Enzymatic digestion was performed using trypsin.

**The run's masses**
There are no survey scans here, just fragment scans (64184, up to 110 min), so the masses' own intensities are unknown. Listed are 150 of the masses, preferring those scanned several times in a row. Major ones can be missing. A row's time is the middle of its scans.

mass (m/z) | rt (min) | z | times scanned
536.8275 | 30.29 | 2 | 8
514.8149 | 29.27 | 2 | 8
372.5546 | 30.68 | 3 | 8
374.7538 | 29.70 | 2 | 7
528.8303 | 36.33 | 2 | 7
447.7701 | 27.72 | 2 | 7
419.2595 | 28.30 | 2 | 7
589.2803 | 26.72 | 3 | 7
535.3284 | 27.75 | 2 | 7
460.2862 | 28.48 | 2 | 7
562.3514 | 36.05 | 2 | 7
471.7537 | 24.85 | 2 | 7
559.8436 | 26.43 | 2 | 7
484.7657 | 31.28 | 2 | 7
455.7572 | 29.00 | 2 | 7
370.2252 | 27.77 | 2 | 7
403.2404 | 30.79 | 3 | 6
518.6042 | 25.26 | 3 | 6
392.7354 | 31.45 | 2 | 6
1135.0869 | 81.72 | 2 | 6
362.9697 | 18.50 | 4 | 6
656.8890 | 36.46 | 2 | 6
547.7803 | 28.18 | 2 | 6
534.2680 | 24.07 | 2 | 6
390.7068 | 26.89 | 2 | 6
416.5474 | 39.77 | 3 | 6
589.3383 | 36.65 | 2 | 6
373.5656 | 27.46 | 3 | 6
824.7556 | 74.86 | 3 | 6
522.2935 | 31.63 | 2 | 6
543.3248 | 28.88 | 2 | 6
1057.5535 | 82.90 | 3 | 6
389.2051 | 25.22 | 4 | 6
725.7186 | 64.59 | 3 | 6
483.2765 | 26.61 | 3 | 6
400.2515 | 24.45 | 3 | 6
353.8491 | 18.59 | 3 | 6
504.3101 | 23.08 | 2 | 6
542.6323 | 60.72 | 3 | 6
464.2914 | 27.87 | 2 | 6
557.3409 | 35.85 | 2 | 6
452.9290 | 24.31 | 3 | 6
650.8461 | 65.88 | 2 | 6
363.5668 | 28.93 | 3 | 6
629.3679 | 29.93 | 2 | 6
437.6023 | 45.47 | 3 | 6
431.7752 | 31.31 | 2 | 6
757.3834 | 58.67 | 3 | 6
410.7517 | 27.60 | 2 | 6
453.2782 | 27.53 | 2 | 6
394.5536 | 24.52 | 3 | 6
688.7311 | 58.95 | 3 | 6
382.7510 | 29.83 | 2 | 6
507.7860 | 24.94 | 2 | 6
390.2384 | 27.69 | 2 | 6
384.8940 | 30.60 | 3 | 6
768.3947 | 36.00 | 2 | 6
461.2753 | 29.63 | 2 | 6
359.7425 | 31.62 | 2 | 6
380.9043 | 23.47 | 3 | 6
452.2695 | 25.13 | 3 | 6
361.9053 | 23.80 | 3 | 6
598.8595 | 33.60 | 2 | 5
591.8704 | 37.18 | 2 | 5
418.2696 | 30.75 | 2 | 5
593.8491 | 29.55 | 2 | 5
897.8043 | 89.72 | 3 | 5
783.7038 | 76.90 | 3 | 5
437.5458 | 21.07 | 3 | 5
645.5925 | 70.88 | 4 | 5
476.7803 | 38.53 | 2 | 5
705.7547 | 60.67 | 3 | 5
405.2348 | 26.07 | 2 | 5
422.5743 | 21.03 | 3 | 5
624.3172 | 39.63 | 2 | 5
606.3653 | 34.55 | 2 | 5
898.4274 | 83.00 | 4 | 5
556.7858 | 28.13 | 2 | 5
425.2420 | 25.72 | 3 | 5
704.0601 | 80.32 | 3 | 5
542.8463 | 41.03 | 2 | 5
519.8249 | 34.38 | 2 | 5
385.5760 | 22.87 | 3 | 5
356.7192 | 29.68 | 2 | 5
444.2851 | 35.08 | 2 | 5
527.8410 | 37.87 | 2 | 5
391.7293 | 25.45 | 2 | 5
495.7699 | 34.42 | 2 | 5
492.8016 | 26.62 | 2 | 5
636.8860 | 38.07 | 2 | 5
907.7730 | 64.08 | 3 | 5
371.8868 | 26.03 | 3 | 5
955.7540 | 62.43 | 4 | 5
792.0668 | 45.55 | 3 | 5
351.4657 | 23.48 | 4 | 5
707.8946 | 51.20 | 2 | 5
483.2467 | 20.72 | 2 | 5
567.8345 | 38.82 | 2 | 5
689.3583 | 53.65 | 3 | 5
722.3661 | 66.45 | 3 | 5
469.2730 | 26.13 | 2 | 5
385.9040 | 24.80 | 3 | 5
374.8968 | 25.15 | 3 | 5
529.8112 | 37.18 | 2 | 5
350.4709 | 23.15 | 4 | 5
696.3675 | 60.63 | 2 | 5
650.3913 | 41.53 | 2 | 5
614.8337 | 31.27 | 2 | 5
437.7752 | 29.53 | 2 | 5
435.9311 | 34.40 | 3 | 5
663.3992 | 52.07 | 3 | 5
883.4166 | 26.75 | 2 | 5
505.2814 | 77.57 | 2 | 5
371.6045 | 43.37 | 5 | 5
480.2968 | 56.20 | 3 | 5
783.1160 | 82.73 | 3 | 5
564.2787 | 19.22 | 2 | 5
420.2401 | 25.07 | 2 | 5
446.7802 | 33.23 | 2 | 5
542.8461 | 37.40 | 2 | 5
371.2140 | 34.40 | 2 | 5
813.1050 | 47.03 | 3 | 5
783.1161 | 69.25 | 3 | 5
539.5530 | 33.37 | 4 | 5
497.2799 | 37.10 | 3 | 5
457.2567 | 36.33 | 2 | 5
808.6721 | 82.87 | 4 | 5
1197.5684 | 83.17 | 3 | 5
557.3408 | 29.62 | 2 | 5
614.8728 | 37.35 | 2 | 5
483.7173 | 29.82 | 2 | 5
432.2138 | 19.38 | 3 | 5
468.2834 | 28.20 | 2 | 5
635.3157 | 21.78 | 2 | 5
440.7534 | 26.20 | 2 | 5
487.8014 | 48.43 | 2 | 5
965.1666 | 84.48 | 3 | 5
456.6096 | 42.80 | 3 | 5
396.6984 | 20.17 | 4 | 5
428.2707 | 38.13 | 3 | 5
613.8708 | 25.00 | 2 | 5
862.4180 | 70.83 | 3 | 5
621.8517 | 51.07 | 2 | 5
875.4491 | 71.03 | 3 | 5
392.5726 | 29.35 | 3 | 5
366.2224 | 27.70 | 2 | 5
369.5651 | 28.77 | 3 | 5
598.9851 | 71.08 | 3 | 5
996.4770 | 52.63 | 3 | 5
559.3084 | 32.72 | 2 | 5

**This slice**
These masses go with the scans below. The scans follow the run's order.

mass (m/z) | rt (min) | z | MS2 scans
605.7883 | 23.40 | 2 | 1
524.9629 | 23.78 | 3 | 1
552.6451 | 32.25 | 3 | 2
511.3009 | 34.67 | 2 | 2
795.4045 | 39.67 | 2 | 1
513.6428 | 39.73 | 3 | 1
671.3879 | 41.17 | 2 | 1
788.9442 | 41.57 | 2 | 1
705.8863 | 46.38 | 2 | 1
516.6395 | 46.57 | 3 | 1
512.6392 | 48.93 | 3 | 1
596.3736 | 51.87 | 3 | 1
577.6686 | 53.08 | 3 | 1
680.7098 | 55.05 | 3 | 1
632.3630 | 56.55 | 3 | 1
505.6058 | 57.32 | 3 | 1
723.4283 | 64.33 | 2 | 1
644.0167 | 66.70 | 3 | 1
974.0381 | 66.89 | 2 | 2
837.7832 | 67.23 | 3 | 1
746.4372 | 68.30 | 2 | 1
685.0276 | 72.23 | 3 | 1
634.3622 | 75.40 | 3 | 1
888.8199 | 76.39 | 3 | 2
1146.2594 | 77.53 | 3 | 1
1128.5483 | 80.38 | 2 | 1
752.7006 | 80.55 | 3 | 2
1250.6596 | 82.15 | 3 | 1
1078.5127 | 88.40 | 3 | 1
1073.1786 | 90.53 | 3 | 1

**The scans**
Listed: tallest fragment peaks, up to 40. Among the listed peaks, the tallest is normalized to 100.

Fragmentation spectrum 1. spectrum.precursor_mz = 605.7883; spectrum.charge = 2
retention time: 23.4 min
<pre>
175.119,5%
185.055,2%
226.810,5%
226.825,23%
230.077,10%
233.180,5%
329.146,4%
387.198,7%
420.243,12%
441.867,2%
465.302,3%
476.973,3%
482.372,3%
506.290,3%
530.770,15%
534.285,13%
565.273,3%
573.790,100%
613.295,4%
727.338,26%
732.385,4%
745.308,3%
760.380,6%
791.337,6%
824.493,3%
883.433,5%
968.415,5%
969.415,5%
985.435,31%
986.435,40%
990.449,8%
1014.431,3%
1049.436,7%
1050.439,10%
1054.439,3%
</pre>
Call: (tmtpro)-DNPEM(ox)ER
Probability: 90%
Alternative assignments: none found
What each peak is: y1+ +R 175.119, y6+ 791.337, b1+ +(tmtpro)-D 420.243, b2+ +N 534.285, b4+ +PE 760.380, y3-CH4SO+ 387.198, y5-CH4SO+ 613.295, y6-CH4SO+ 727.338, a2+ 506.290, a4+ 732.385, precursor-CH4SO++ 573.790

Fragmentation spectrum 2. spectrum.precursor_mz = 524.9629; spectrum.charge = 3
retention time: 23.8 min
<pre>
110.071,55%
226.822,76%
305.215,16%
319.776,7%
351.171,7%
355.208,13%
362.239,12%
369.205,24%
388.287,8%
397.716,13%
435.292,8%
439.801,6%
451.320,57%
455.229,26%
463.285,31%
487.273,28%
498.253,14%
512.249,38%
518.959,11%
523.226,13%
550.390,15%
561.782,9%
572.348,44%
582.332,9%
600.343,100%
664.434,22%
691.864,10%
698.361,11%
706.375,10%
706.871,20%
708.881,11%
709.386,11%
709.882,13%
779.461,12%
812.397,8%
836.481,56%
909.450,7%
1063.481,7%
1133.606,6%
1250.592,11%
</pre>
Call: (tmtpro)-GTHHGDNVK(tmtpro)
Probability: 99%
Alternative assignments: none found
What each peak is: y1+ +K(tmtpro) 451.320, y2+ +V 550.390, y3+ +N 664.434, y4+ +D 779.461, y5+ +G 836.481, y6++ +H 487.273, b1+ +(tmtpro)-G 362.239, b2+ +T 463.285, b3+ +H 600.343, b4++ +H 369.205, b5++ +G 397.716, b6+ +D 909.450, b6++ 455.229, b7++ +N 512.249, b8++ +V 561.782, b3-H2O+ 582.332, a2+ 435.292, a3+ 572.348, precursor-H2O+++ 518.959, H immonium 110.071, tag ion 305.215

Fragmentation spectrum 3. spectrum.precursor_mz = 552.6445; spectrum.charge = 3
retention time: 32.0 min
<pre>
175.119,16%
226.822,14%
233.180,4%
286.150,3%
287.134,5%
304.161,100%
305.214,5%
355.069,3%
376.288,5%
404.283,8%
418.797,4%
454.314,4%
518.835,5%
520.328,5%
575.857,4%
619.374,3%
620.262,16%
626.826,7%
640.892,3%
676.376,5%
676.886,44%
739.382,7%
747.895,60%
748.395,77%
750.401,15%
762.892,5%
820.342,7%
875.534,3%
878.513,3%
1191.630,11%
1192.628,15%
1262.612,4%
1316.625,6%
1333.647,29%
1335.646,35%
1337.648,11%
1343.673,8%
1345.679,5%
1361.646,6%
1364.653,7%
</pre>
Call: (tmtpro)-VK(tmtpro)AEGGSDER
Probability: 99%
Alternative assignments: none found
What each peak is: y1+ +R 175.119, y2+ +E 304.161, y6+ 620.262, y8+ +AE 820.342, y9++ +K(tmtpro) 626.826, b1+ +(tmtpro)-V 404.283, b2++ +K(tmtpro) 418.797, b3++ +A 454.314, b4++ +E 518.835, b6++ +GG 575.857, b7++ +S 619.374, b8++ +D 676.886, y2-H2O+ 286.150, y2-NH3+ 287.134, a1+ 376.288, tag ion 305.214

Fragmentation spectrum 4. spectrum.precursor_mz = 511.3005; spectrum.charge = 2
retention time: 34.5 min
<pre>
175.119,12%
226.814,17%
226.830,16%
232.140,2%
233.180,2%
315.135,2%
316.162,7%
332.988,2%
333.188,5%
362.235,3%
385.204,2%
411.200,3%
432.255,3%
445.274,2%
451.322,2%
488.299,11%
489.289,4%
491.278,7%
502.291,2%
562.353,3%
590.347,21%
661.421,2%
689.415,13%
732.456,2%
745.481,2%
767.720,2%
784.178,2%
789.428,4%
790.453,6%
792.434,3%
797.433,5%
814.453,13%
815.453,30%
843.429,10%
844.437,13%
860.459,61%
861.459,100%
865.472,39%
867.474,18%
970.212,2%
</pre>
Call: (tmtpro)-DIGVTGR
Probability: 70%
Alternative assignments: another sequence or form (30%)
What each peak is: y1+ +R 175.119, y2+ +G 232.140, y3+ +T 333.188, y4+ +V 432.255, b3+ +(tmtpro)-DIG 590.347, b4+ +V 689.415, y3-NH3+ 316.162, a3+ 562.353, a4+ 661.421, precursor-H2O++ 502.291

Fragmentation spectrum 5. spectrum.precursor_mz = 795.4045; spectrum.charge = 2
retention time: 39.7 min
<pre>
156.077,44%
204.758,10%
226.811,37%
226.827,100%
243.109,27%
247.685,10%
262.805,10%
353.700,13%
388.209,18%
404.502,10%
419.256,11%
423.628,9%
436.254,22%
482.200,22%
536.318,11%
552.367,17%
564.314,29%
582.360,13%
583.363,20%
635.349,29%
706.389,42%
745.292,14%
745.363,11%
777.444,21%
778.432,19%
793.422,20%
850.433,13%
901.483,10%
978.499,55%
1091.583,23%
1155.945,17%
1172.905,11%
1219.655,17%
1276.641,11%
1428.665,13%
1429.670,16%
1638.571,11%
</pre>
Call: (tmtpro)-MQAASGQLQQSH
Probability: 99%
Alternative assignments: none found
What each peak is: y1+ +H 156.077, y2+ +S 243.109, b1+ +(tmtpro)-M 436.254, b2+ +Q 564.314, b3+ +A 635.349, b4+ +A 706.389, b5+ +S 793.422, b7+ +GQ 978.499, b8+ +L 1091.583, y4-NH3+ 482.200, a2+ 536.318

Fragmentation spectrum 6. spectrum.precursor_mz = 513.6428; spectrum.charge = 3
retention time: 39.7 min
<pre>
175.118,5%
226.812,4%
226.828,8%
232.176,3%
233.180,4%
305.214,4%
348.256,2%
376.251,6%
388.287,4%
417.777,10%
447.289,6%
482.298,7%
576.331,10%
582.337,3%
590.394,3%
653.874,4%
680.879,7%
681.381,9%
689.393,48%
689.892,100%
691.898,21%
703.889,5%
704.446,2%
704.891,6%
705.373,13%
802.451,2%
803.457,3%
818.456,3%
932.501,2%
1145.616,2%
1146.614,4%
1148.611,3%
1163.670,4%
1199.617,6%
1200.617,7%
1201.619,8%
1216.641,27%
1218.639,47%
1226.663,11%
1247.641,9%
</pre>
Call: (tmtpro)-AAEELNK(tmtpro)R
Probability: 99%
Alternative assignments: none found
What each peak is: y1+ +R 175.118, y4++ +LNK(tmtpro) 417.777, y5++ +E 482.298, y7+ +AE 1163.670, y7++ 582.337, b1+ +(tmtpro)-A 376.251, b2+ +A 447.289, b3+ +E 576.331, b4+ +E 705.373, b5+ +L 818.456, b6+ +N 932.501, y2-NH3+ 590.394, a1+ 348.256, tag ion 305.214

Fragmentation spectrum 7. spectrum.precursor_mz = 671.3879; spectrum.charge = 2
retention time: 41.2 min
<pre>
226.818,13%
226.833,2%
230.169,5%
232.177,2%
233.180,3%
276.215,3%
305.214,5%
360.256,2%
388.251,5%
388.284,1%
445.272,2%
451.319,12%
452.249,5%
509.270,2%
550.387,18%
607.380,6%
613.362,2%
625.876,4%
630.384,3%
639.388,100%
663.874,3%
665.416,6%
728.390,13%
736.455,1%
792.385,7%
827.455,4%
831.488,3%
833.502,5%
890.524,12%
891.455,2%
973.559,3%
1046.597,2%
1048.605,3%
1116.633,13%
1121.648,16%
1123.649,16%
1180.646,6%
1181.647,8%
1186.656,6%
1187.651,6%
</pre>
Call: (tmtpro)-M(ox)GPADVK(tmtpro)
Probability: 99%
Alternative assignments: none found
What each peak is: y1+ +K(tmtpro) 451.319, y2+ +V 550.387, y3+ +D 665.416, y4+ +A 736.455, y5+ +P 833.502, y6+ +G 890.524, b1+ +(tmtpro)-M(ox) 452.249, b2+ +G 509.270, b5+ +PAD 792.385, b6+ +V 891.455, b2-CH4SO+ 445.272, b4-CH4SO+ 613.362, b5-CH4SO+ 728.390, b6-CH4SO+ 827.455, precursor-CH4SO++ 639.388, tag ion 305.214

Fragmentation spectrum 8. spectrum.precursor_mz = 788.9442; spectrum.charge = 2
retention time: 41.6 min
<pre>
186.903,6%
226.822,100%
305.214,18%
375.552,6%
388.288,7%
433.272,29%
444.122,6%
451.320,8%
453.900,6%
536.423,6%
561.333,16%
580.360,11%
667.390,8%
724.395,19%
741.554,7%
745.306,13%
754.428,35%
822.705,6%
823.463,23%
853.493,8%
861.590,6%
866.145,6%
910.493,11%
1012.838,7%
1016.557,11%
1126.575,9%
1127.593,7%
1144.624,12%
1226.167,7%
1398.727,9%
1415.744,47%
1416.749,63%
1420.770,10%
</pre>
Call: (tmtpro)-QQYVSSEK(tmtpro)
Probability: 99%
Alternative assignments: none found
What each peak is: y1+ +K(tmtpro) 451.320, y2+ +E 580.360, y3+ +S 667.390, y4+ +S 754.428, y5+ +V 853.493, y6+ +Y 1016.557, y7+ +Q 1144.624, b1+ +(tmtpro)-Q 433.272, b2+ +Q 561.333, b3+ +Y 724.395, b4+ +V 823.463, b5+ +S 910.493, b7+ +SE 1126.575, y7-NH3+ 1127.593, tag ion 305.214

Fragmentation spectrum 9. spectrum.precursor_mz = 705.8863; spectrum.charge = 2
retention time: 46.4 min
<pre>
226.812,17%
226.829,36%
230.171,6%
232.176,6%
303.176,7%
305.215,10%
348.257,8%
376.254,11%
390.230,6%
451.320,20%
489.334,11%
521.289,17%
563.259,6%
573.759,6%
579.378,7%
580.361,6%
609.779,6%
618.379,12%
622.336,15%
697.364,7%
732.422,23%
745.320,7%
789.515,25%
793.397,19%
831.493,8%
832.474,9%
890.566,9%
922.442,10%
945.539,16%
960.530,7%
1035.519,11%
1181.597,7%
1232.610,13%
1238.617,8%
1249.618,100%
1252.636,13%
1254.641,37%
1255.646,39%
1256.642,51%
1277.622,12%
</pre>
Call: (tmtpro)-ALENVNYQR
Probability: 99%
Alternative assignments: none found
What each peak is: y2+ +QR 303.176, y6+ 793.397, y7+ +E 922.442, y8+ +L 1035.519, b1+ +(tmtpro)-A 376.254, b2+ +L 489.334, b3+ +E 618.379, b4+ +N 732.422, b5+ +V 831.493, b6+ +N 945.539, y4-NH3+ 563.259, a1+ 348.257, precursor-NH3++ 697.364, tag ion 305.215
Likely co-fragmented peptide: (tmtpro)-TDTPIQK(tmtpro) (2+), giving y1+ 451.320, b2+ 521.289, y2+ 579.378, b3+ 622.336, y4+ 789.515, b5+ 832.474, y5+ 890.566, b6+ 960.530

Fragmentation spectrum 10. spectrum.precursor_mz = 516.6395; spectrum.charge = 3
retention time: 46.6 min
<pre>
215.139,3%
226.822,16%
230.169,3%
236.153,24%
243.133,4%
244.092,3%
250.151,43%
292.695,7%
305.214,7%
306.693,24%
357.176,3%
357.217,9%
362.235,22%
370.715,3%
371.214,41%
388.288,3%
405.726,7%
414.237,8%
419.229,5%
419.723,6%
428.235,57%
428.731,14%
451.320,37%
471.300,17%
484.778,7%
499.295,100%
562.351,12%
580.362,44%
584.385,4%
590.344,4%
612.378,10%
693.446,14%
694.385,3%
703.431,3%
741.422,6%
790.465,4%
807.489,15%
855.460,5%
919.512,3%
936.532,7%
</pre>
Call: (tmtpro)-GHLENLEK(tmtpro)
Probability: 99%
Alternative assignments: none found
What each peak is: y1+ +K(tmtpro) 451.320, y2+ +E 580.362, y3+ +L 693.446, y4+ +N 807.489, y5+ +E 936.532, b1+ +(tmtpro)-G 362.235, b2+ +H 499.295, b2++ 250.151, b3+ +L 612.378, b3++ 306.693, b4+ +E 741.422, b4++ 371.214, b5+ +N 855.460, b5++ 428.235, b6++ +L 484.778, y2-H2O+ 562.351, y4-NH3+ 790.465, y5-NH3+ 919.512, b5-H2O++ 419.229, b5-NH3++ 419.723, a2+ 471.300, a3+ 584.385, int LE-CO 215.139, int LE 243.133, int EN 244.092, int LEN 357.176, tag ion 305.214

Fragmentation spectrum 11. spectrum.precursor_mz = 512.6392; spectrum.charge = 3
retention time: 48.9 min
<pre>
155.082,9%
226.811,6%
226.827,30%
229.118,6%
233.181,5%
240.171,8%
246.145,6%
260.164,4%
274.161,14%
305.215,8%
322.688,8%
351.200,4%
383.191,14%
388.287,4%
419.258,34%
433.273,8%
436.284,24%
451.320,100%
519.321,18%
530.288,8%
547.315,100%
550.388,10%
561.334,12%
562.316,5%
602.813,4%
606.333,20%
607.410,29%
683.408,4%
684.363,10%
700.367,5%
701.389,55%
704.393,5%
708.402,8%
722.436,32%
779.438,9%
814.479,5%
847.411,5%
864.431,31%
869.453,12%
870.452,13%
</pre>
Call: (tmtpro)-NQPDNVIK(tmtpro)
Probability: 90%
Alternative assignments: none found
What each peak is: y1+ +K(tmtpro) 451.320, b1+ +(tmtpro)-N 419.258, b2+ +Q 547.315, b2-NH3+ 530.288, a2+ 519.321, tag ion 305.215

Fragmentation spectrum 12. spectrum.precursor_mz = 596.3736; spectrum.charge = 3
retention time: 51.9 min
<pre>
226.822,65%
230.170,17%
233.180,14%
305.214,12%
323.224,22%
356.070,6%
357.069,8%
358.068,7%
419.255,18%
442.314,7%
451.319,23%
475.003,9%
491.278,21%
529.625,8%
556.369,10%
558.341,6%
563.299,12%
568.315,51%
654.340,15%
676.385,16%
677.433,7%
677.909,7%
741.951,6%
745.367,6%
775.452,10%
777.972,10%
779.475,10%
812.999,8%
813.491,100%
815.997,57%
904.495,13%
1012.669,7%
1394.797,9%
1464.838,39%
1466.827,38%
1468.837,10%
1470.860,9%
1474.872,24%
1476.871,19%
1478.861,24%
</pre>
Call: (tmtpro)-EELVEK(tmtpro)K(tmtpro)
Probability: 90%
Alternative assignments: none found
What each peak is: y1+ +K(tmtpro) 451.319, y2++ +K(tmtpro) 442.314, y3+ +E 1012.669, y4++ +V 556.369, y6++ +EL 677.433, b2+ +(tmtpro)-EE 563.299, b3+ +L 676.385, b4+ +V 775.452, b5+ +E 904.495, tag ion 305.214

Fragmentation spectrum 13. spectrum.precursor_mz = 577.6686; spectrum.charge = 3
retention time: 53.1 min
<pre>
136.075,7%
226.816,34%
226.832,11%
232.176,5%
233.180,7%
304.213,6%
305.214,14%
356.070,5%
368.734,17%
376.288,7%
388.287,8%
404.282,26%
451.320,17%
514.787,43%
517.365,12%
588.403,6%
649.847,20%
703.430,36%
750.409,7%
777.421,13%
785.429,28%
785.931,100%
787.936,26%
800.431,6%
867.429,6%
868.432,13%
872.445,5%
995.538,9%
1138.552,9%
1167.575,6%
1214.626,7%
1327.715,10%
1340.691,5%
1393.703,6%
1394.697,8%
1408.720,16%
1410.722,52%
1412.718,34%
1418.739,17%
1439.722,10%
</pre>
Call: (tmtpro)-VIADYEERK(tmtpro)
Probability: 99%
Alternative assignments: none found
What each peak is: y1+ +K(tmtpro) 451.320, y2++ +R 304.213, y3++ +E 368.734, y5++ +YE 514.787, y7+ +AD 1214.626, y8+ +I 1327.715, b1+ +(tmtpro)-V 404.282, b2+ +I 517.365, b3+ +A 588.403, b4+ +D 703.430, b6+ +YE 995.538, a1+ 376.288, Y immonium 136.075, tag ion 305.214

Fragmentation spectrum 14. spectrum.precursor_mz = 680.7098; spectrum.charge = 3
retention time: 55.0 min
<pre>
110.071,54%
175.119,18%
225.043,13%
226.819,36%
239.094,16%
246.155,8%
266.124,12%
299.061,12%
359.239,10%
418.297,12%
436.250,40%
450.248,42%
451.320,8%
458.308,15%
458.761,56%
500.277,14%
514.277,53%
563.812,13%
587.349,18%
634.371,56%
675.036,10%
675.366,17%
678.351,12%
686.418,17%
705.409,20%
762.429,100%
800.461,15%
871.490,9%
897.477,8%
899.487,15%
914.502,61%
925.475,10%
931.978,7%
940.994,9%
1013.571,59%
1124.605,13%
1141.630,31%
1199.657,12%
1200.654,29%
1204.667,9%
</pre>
Call: (tmtpro)-LTDAGHQVNNVEVIAR
Probability: 99%
Alternative assignments: none found
What each peak is: y1+ +R 175.119, y2+ +A 246.155, y3+ +I 359.239, y4+ +V 458.308, y5+ +E 587.349, y6+ +V 686.418, y7+ +N 800.461, y8+ +N 914.502, y9+ +V 1013.571, y10+ +Q 1141.630, b1+ +(tmtpro)-L 418.297, b3+ +TD 634.371, b4+ +A 705.409, b5+ +G 762.429, b6+ +H 899.487, b6++ 450.248, b7++ +Q 514.277, b8++ +V 563.812, y8-NH3+ 897.477, y10-NH3+ 1124.605, a6+ 871.490, precursor-NH3+++ 675.036, int HQ 266.124, H immonium 110.071, precursor-NH3+++ M+1 675.366

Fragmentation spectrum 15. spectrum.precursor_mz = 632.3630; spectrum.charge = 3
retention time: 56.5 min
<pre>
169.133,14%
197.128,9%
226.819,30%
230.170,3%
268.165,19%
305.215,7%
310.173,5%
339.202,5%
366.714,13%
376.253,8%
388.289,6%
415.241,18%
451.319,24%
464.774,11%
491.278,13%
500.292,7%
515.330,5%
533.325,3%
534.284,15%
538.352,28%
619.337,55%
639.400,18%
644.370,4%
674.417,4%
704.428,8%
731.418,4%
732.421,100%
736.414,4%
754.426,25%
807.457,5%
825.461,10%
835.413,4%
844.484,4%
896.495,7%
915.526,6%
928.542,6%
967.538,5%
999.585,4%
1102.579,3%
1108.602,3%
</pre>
Call: (tmtpro)-AN(deam)QLPVAAADTSK(tmtpro)
Probability: 98%
Alternative assignments: none found
What each peak is: y1+ +K(tmtpro) 451.319, y2+ +S 538.352, y3+ +T 639.400, y4+ +D 754.426, y5+ +A 825.461, y6+ +A 896.495, y7+ +A 967.538, b1+ +(tmtpro)-A 376.253, b2+ +N(deam) 491.278, b3+ +Q 619.337, b4+ +L 732.421, b6+ +PV 928.542, b7+ +A 999.585, y4-H2O+ 736.414, y5-H2O+ 807.457, a4+ 704.428, int PV-CO 169.133, int PV 197.128, int PVA 268.165, int QLP 339.202, tag ion 305.215

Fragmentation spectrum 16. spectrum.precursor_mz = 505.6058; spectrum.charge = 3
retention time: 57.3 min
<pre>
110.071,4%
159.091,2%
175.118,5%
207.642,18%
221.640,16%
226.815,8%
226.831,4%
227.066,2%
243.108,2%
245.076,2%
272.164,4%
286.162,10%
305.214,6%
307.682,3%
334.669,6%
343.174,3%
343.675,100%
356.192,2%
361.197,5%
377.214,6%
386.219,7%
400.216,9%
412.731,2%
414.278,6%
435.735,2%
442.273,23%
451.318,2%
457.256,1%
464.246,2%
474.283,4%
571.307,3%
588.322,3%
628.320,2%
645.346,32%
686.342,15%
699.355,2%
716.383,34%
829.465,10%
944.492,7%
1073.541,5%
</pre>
Call: (tmtpro)-HEDLAGNLWR
Probability: 99%
Alternative assignments: none found
What each peak is: y1+ +R 175.118, y2+ +W 361.197, y3+ +L 474.283, y4+ +N 588.322, y5+ +G 645.346, y6+ +A 716.383, y7+ +L 829.465, y8+ +D 944.492, y9+ +E 1073.541, b1+ +(tmtpro)-H 442.273, b1++ 221.640, b2++ +E 286.162, b3+ +D 686.342, b3++ 343.675, b4++ +L 400.216, b5++ +A 435.735, b6++ +G 464.246, y3-NH3+ 457.256, y5-NH3+ 628.320, y6-NH3+ 699.355, b3-H2O++ 334.669, a1+ 414.278, int ED-H2O 227.066, int AGN 243.108, int ED 245.076, int LAGN 356.192, H immonium 110.071, W immonium 159.091, tag ion 305.214

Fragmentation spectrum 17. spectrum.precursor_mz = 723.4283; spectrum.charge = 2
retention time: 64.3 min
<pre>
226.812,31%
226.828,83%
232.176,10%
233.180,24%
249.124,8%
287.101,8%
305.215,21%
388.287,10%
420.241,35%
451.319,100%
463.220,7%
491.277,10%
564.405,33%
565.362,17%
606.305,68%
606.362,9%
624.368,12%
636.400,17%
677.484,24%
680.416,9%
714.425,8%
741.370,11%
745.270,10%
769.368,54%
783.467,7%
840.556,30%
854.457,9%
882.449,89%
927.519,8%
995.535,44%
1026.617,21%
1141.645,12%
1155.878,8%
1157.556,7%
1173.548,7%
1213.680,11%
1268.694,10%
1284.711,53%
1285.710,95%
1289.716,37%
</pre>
Call: (tmtpro)-DADYLIK(tmtpro)
Probability: 99%
Alternative assignments: none found
What each peak is: y1+ +K(tmtpro) 451.319, y2+ +I 564.405, y3+ +L 677.484, y4+ +Y 840.556, y6+ +AD 1026.617, b1+ +(tmtpro)-D 420.241, b2+ +A 491.277, b3+ +D 606.305, b4+ +Y 769.368, b5+ +L 882.449, b6+ +I 995.535, a4+ 741.370, a5+ 854.457, precursor-H2O++ 714.425, int ADYL 463.220, tag ion 305.215

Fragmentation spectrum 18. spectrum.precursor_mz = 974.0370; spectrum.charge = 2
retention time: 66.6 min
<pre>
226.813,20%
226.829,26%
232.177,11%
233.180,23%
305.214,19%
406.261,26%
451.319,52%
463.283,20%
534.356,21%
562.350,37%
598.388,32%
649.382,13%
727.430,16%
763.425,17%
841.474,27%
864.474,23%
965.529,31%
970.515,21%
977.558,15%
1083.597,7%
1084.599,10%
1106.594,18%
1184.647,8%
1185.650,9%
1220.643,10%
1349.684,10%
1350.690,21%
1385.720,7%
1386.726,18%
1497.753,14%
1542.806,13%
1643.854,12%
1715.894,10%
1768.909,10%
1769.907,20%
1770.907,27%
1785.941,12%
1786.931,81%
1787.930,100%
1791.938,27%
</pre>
Call: (tmtpro)-TGVSNTLENEFK(tmtpro)
Probability: 99%
Alternative assignments: none found
What each peak is: y1+ +K(tmtpro) 451.319, y2+ +F 598.388, y3+ +E 727.430, y4+ +N 841.474, y5+ +E 970.515, y6+ +L 1083.597, y7+ +T 1184.647, y9+ +SN 1385.720, b1+ +(tmtpro)-T 406.261, b2+ +G 463.283, b3+ +V 562.350, b4+ +S 649.382, b5+ +N 763.425, b6+ +T 864.474, b7+ +L 977.558, b8+ +E 1106.594, b9+ +N 1220.643, b10+ +E 1349.684, a3+ 534.356, precursor-NH3++ 965.529, tag ion 305.214, y7+ M+1 1185.650

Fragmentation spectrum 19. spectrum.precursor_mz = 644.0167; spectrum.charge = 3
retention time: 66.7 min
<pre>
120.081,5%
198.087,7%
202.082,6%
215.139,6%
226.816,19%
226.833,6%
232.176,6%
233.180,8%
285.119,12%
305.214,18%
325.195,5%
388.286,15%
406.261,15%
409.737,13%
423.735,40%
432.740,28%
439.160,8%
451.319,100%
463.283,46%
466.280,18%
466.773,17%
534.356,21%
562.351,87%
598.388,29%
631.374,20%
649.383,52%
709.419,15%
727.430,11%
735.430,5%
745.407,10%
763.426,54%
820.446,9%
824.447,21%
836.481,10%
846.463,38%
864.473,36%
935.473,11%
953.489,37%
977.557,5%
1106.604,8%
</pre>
Against scan 18, this peptide measures about 17.03 Da lighter. Recurring here: scan 18's b4+, b5+, b6+, b7+, b8+, y1+, y2+ and y3+. Moved by the same mass: scan 18's y4+ to 824.447, y5+ to 953.489.
Call: (tmtpro)-TGVSNTLEN(-nh3)EFK(tmtpro)
Probability: 90%
Alternative assignments: none found
What each peak is: y1+ +K(tmtpro) 451.319, y2+ +F 598.388, y3+ +E 727.430, y4+ +N(-nh3) 824.447, y5+ +E 953.489, b1+ +(tmtpro)-T 406.261, b2+ +G 463.283, b3+ +V 562.351, b4+ +S 649.383, b5+ +N 763.426, b6+ +T 864.473, b7+ +L 977.557, b8+ +E 1106.604, y3-H2O+ 709.419, y5-H2O+ 935.473, b4-H2O+ 631.374, b6-H2O+ 846.463, a3+ 534.356, a5+ 735.430, a6+ 836.481, int SN 202.082, int TL 215.139, F immonium 120.081, tag ion 305.214

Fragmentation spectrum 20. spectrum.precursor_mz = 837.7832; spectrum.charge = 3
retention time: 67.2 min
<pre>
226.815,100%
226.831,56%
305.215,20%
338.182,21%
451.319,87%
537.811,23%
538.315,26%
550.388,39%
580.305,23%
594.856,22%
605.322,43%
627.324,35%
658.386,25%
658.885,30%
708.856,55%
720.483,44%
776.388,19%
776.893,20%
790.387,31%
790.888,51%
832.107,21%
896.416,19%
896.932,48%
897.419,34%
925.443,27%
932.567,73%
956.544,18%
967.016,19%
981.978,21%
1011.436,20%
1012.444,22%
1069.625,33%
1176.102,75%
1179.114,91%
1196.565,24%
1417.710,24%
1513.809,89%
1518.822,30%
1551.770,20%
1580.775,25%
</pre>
Call: (tmtpro)-NADRISYEYYPDGLVK(tmtpro)
Probability: 90%
Alternative assignments: none found
What each peak is: y1+ +K(tmtpro) 451.319, y2+ +V 550.388, y4+ +GL 720.483, y6+ +PD 932.567, b3+ +(tmtpro)-NAD 605.322, b8++ 627.324, b9++ +Y 708.856, b10++ +Y 790.387, b12++ +PD 896.416, precursor-NH3+++ 832.107, tag ion 305.215, b10++ M+1 790.888

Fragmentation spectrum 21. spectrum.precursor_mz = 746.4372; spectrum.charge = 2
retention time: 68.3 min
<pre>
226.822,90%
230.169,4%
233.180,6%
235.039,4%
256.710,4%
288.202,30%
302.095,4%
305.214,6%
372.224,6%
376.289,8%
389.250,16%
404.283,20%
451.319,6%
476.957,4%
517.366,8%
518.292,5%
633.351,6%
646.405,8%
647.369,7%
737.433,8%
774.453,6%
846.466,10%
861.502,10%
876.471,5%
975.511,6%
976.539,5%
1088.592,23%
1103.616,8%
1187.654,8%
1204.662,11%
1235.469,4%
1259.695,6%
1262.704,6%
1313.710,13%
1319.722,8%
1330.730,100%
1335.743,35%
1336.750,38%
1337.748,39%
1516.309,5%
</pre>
Call: (tmtpro)-VIQ(deam)QSIETIR
Probability: 99%
Alternative assignments: none found
What each peak is: y2+ +IR 288.202, y3+ +T 389.250, y4+ +E 518.292, y7+ +QSI 846.466, y8+ +Q(deam) 975.511, y9+ +I 1088.592, b1+ +(tmtpro)-V 404.283, b2+ +I 517.366, b3+ +Q(deam) 646.405, b5+ +QS 861.502, b7+ +IE 1103.616, b8+ +T 1204.662, y3-NH3+ 372.224, b8-NH3+ 1187.654, a1+ 376.289, precursor-H2O++ 737.433, tag ion 305.214

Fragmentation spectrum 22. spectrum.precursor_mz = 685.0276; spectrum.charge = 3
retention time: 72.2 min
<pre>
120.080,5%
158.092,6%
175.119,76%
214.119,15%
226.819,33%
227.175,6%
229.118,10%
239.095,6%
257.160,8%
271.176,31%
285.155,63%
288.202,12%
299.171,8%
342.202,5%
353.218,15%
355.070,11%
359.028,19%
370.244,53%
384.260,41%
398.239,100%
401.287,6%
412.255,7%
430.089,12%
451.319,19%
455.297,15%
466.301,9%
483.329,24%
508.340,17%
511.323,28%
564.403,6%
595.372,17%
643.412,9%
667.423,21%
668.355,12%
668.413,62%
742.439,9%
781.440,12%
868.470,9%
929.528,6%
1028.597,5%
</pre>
Call: (tmtpro)-TFDISADGAEFSGK(tmtpro)
Probability: 90%
Alternative assignments: none found
What each peak is: y1+ +K(tmtpro) 451.319, y2+ +G 508.340, y3+ +S 595.372, y4+ +F 742.439, b3+ +(tmtpro)-TFD 668.355, b4+ +I 781.440, b5+ +S 868.470, F immonium 120.080

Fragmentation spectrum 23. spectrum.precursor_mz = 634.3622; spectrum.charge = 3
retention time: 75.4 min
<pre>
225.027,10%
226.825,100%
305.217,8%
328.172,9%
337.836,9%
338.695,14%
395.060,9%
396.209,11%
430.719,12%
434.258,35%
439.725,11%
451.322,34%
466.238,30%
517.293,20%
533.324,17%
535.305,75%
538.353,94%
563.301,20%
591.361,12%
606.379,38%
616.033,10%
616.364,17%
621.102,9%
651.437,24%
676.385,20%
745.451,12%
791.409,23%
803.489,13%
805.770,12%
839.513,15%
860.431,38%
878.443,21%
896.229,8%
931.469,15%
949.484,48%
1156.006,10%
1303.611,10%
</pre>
Call: (tmtpro)-EELDSAISTLSK(tmtpro)
Probability: 99%
Alternative assignments: none found
What each peak is: y1+ +K(tmtpro) 451.322, y2+ +S 538.353, y3+ +L 651.437, y5+ +ST 839.513, b1+ +(tmtpro)-E 434.258, b2+ +E 563.301, b3+ +L 676.385, b4+ +D 791.409, b5+ +S 878.443, b6+ +A 949.484, b5-H2O+ 860.431, b6-H2O+ 931.469, a2+ 535.305, tag ion 305.217

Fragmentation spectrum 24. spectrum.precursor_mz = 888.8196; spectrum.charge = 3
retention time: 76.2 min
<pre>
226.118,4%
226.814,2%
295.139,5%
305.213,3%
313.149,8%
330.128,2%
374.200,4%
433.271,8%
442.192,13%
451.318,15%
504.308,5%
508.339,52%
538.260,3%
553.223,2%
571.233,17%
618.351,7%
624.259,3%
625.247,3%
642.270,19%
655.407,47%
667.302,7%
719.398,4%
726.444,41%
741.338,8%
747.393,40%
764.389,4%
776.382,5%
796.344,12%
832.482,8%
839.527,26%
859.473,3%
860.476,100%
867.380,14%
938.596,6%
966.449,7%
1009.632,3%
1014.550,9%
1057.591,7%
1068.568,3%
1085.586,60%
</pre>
Call: (tmtpro)-QANELPGAPSQEEAVIAFGK(tmtpro)
Probability: 99%
Alternative assignments: none found
What each peak is: y1+ +K(tmtpro) 451.318, y2+ +G 508.339, y3+ +F 655.407, y4+ +A 726.444, y5+ +I 839.527, y6+ +V 938.596, y7+ +A 1009.632, b1+ +(tmtpro)-Q 433.271, b2+ +A 504.308, b3+ +N 618.351, b4+ +E 747.393, b5+ +L 860.476, b7+ +PG 1014.550, b8+ +A 1085.586, b8-NH3+ 1068.568, a4+ 719.398, a5+ 832.482, a8+ 1057.591, int PGA 226.118, int PSQ-H2O 295.139, int PSQ 313.149, int EEA 330.128, int PSQE 442.192, int PGAPSQ 538.260, int PSQEE 571.233, int PSQEEA 642.270, tag ion 305.213

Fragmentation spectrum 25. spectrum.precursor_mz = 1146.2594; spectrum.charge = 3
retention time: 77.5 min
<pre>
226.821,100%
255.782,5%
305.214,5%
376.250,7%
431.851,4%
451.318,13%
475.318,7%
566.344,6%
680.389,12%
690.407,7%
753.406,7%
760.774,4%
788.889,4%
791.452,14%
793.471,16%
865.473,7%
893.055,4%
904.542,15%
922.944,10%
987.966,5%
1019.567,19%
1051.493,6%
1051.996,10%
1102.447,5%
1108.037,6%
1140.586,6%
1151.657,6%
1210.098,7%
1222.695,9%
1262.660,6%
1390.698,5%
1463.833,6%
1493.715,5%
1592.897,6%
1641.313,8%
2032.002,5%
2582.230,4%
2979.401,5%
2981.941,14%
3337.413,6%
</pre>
Call: (tmtpro)-AVNTTLN(deam)GGEQWMHEGAIATGTVINDK(tmtpro)
Probability: 98%
Alternative assignments: none found
What each peak is: y1+ +K(tmtpro) 451.318, y2+ +D 566.344, y3+ +N 680.389, y4+ +I 793.471, y8+ 1151.657, y9+ +A 1222.695, y12+ +GAI 1463.833, y14++ +HE 865.473, b1+ +(tmtpro)-A 376.250, b2+ +V 475.318, b4+ +NT 690.407, b5+ +T 791.452, b6+ +L 904.542, b7+ +N(deam) 1019.567, b10+ +GGE 1262.660, b11+ +Q 1390.698, b14++ +WMH 922.944, b17++ +EGA 1051.493, b18++ +I 1108.037, b26++ 1493.715, precursor-NH3+++ 1140.586, tag ion 305.214, b17++ M+1 1051.996

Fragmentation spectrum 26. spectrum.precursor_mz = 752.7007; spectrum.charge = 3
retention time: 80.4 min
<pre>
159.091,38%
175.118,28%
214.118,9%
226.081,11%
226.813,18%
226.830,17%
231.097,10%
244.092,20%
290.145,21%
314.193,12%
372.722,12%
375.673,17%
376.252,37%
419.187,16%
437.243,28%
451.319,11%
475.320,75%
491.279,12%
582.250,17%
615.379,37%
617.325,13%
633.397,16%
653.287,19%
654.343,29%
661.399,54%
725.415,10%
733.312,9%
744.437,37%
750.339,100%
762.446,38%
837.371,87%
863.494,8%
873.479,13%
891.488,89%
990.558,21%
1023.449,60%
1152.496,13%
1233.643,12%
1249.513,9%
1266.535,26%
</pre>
Call: (tmtpro)-AVWTEVNEWSPAYEDR
Probability: 99%
Alternative assignments: none found
What each peak is: y1+ +R 175.118, y2+ +D 290.145, y3+ +E 419.187, y4+ +Y 582.250, y5+ +A 653.287, y6+ +P 750.339, y6++ 375.673, y7+ +S 837.371, y8+ +W 1023.449, y9+ +E 1152.496, y10+ +N 1266.535, b1+ +(tmtpro)-A 376.252, b2+ +V 475.320, b3+ +W 661.399, b4+ +T 762.446, b5+ +E 891.488, b6+ +V 990.558, b8+ +NE 1233.643, y6-NH3+ 733.312, y10-NH3+ 1249.513, b4-H2O+ 744.437, b5-H2O+ 873.479, a3+ 633.397, a5+ 863.494, int VN 214.118, int NE-H2O 226.081, int TE 231.097, int NE 244.092, W immonium 159.091

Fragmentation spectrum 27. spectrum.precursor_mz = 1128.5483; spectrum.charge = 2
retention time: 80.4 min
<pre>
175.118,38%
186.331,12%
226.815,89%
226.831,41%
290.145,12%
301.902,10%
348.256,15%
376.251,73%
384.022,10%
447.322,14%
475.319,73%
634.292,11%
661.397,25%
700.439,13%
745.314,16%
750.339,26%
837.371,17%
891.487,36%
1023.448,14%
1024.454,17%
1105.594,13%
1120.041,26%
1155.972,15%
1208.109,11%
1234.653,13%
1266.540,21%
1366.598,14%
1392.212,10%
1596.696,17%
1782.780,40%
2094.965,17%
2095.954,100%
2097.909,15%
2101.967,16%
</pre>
Same neutral mass as scan 26, in a different charge state and at about the same time. The peaks in common include that scan's b3+, b5+, y1+, y2+, y6+, y7+, y8+ and y10+.
Call: (tmtpro)-AVWTEVNEWSPAYEDR
Probability: 99%
Alternative assignments: none found
What each peak is: y1+ +R 175.118, y2+ +D 290.145, y6+ 750.339, y7+ +S 837.371, y8+ +W 1023.448, y10+ +NE 1266.540, b1+ +(tmtpro)-A 376.251, b2+ +V 475.319, b3+ +W 661.397, b5+ +TE 891.487, a1+ 348.256, a2+ 447.322, precursor-NH3++ 1120.041, y8+ M+1 1024.454

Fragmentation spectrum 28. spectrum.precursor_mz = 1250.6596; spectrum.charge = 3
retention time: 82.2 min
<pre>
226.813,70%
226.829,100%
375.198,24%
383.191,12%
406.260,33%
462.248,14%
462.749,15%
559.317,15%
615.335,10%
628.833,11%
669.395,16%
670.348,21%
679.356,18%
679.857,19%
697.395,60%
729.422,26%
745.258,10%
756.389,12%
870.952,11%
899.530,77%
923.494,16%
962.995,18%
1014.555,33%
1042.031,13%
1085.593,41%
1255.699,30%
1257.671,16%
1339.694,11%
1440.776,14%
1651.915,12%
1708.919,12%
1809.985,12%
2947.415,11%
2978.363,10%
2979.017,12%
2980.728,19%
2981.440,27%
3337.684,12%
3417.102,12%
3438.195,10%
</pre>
Call: (tmtpro)-TPGHPEIGYTPGVETTTGPLGQGLAN(deam)AVGLAIAER
Probability: 90%
Alternative assignments: none found
What each peak is: y3+ +AER 375.198, y5+ +AI 559.317, y7+ +GL 729.422, y9+ +AV 899.530, y10+ +N(deam) 1014.555, y11+ +A 1085.593, y13+ +GL 1255.699, y15+ +GQ 1440.776, b1+ +(tmtpro)-T 406.260, b4+ +PGH 697.395, b6+ +PE 923.494, b6++ 462.248, b9++ +IGY 628.833, b10++ +T 679.356, b12++ +PG 756.389, b10-H2O+ 1339.694, b10-H2O++ 670.348, a4+ 669.395, int PGVE 383.191, b6++ M+1 462.749, b10++ M+1 679.857

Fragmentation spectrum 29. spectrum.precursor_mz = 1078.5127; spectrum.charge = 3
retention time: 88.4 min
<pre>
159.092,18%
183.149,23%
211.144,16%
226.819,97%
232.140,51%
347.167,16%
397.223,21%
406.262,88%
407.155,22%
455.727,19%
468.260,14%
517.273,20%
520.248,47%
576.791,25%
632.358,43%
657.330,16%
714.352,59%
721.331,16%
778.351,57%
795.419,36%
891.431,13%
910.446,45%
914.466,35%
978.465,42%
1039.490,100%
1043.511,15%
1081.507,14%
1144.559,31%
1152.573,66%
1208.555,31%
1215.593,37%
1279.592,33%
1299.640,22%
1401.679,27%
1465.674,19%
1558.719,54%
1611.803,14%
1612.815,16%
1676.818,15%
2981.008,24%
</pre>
Call: (tmtpro)-TPEYDELFSGDPIWATESIGGM(ox)GLDGR
Probability: 99%
Alternative assignments: none found
What each peak is: y2+ +GR 232.140, y3+ +D 347.167, y5+ +GL 517.273, y7+ +GM(ox) 721.331, y8+ +G 778.351, y9+ +I 891.431, y10+ +S 978.465, y12+ +TE 1208.555, y13+ +A 1279.592, y14+ +W 1465.674, b1+ +(tmtpro)-T 406.262, b3+ +PE 632.358, b4+ +Y 795.419, b5+ +D 910.446, b6+ +E 1039.490, b7+ +L 1152.573, b8+ +F 1299.640, b11+ +SGD 1558.719, y7-CH4SO+ 657.330, y8-CH4SO+ 714.352, y10-CH4SO+ 914.466, y11-CH4SO+ 1043.511, y12-CH4SO+ 1144.559, y13-CH4SO+ 1215.593, y14-CH4SO+ 1401.679, y16-CH4SO+ 1611.803, int PI-CO 183.149, int PI 211.144, int PIW 397.223, int FSGD 407.155, int PIWA 468.260, W immonium 159.092, y16-CH4SO+ M+1 1612.815

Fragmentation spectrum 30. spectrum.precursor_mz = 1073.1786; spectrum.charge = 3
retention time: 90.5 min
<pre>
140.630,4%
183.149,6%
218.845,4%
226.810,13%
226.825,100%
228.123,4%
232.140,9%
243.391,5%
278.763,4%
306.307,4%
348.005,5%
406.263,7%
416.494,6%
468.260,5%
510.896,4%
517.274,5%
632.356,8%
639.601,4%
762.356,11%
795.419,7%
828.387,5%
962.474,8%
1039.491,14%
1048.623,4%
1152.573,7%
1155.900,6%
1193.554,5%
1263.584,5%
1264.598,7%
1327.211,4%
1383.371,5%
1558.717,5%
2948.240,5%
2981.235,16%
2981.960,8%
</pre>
Compared with scan 29, the neutral mass is about 16.00 Da lighter. Shared peaks include that scan's b1+, b3+, b4+, b6+, b7+, b11+, y2+ and y5+. Moved by the same mass: that scan's y8+ to 762.356, y10+ to 962.474.
Call: (tmtpro)-TPEYDELFSGDPIWATESIGGMGLDGR
Probability: 90%
Alternative assignments: none found
What each peak is: y2+ +GR 232.140, y5+ +GLD 517.274, y8+ +GGM 762.356, y10+ +SI 962.474, b1+ +(tmtpro)-T 406.263, b3+ +PE 632.356, b4+ +Y 795.419, b6+ +DE 1039.491, b7+ +L 1152.573, b11+ 1558.717, int PIWA 468.260

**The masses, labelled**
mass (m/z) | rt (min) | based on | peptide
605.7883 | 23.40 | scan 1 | (tmtpro)-DNPEM(ox)ER
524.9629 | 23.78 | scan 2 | (tmtpro)-GTHHGDNVK(tmtpro)
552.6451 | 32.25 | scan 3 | (tmtpro)-VK(tmtpro)AEGGSDER
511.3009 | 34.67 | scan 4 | (tmtpro)-DIGVTGR (uncertain)
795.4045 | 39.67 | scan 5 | (tmtpro)-MQAASGQLQQSH
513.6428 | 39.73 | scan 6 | (tmtpro)-AAEELNK(tmtpro)R
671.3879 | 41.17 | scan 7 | (tmtpro)-M(ox)GPADVK(tmtpro)
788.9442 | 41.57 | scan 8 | (tmtpro)-QQYVSSEK(tmtpro)
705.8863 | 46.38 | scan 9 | (tmtpro)-ALENVNYQR
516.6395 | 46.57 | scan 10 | (tmtpro)-GHLENLEK(tmtpro)
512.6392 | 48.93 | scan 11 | (tmtpro)-NQPDNVIK(tmtpro)
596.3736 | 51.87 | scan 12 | (tmtpro)-EELVEK(tmtpro)K(tmtpro)
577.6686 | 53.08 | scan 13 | (tmtpro)-VIADYEERK(tmtpro)
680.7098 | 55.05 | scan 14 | (tmtpro)-LTDAGHQVNNVEVIAR
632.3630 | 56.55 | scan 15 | (tmtpro)-AN(deam)QLPVAAADTSK(tmtpro)
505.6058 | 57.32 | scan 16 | (tmtpro)-HEDLAGNLWR
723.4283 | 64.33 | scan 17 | (tmtpro)-DADYLIK(tmtpro)
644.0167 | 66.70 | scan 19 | (tmtpro)-TGVSNTLEN(-nh3)EFK(tmtpro)
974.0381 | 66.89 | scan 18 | (tmtpro)-TGVSNTLENEFK(tmtpro)
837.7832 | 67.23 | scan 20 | (tmtpro)-NADRISYEYYPDGLVK(tmtpro)
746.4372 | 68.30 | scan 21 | (tmtpro)-VIQ(deam)QSIETIR
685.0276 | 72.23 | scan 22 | (tmtpro)-TFDISADGAEFSGK(tmtpro)
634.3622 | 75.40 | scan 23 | (tmtpro)-EELDSAISTLSK(tmtpro)
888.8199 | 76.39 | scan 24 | (tmtpro)-QANELPGAPSQEEAVIAFGK(tmtpro)
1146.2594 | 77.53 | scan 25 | (tmtpro)-AVNTTLN(deam)GGEQWMHEGAIATGTVINDK(tmtpro)
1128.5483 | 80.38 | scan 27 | (tmtpro)-AVWTEVNEWSPAYEDR
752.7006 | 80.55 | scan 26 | (tmtpro)-AVWTEVNEWSPAYEDR
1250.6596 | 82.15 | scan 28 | (tmtpro)-TPGHPEIGYTPGVETTTGPLGQGLAN(deam)AVGLAIAER
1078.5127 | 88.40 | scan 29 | (tmtpro)-TPEYDELFSGDPIWATESIGGM(ox)GLDGR
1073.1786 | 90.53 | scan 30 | (tmtpro)-TPEYDELFSGDPIWATESIGGMGLDGR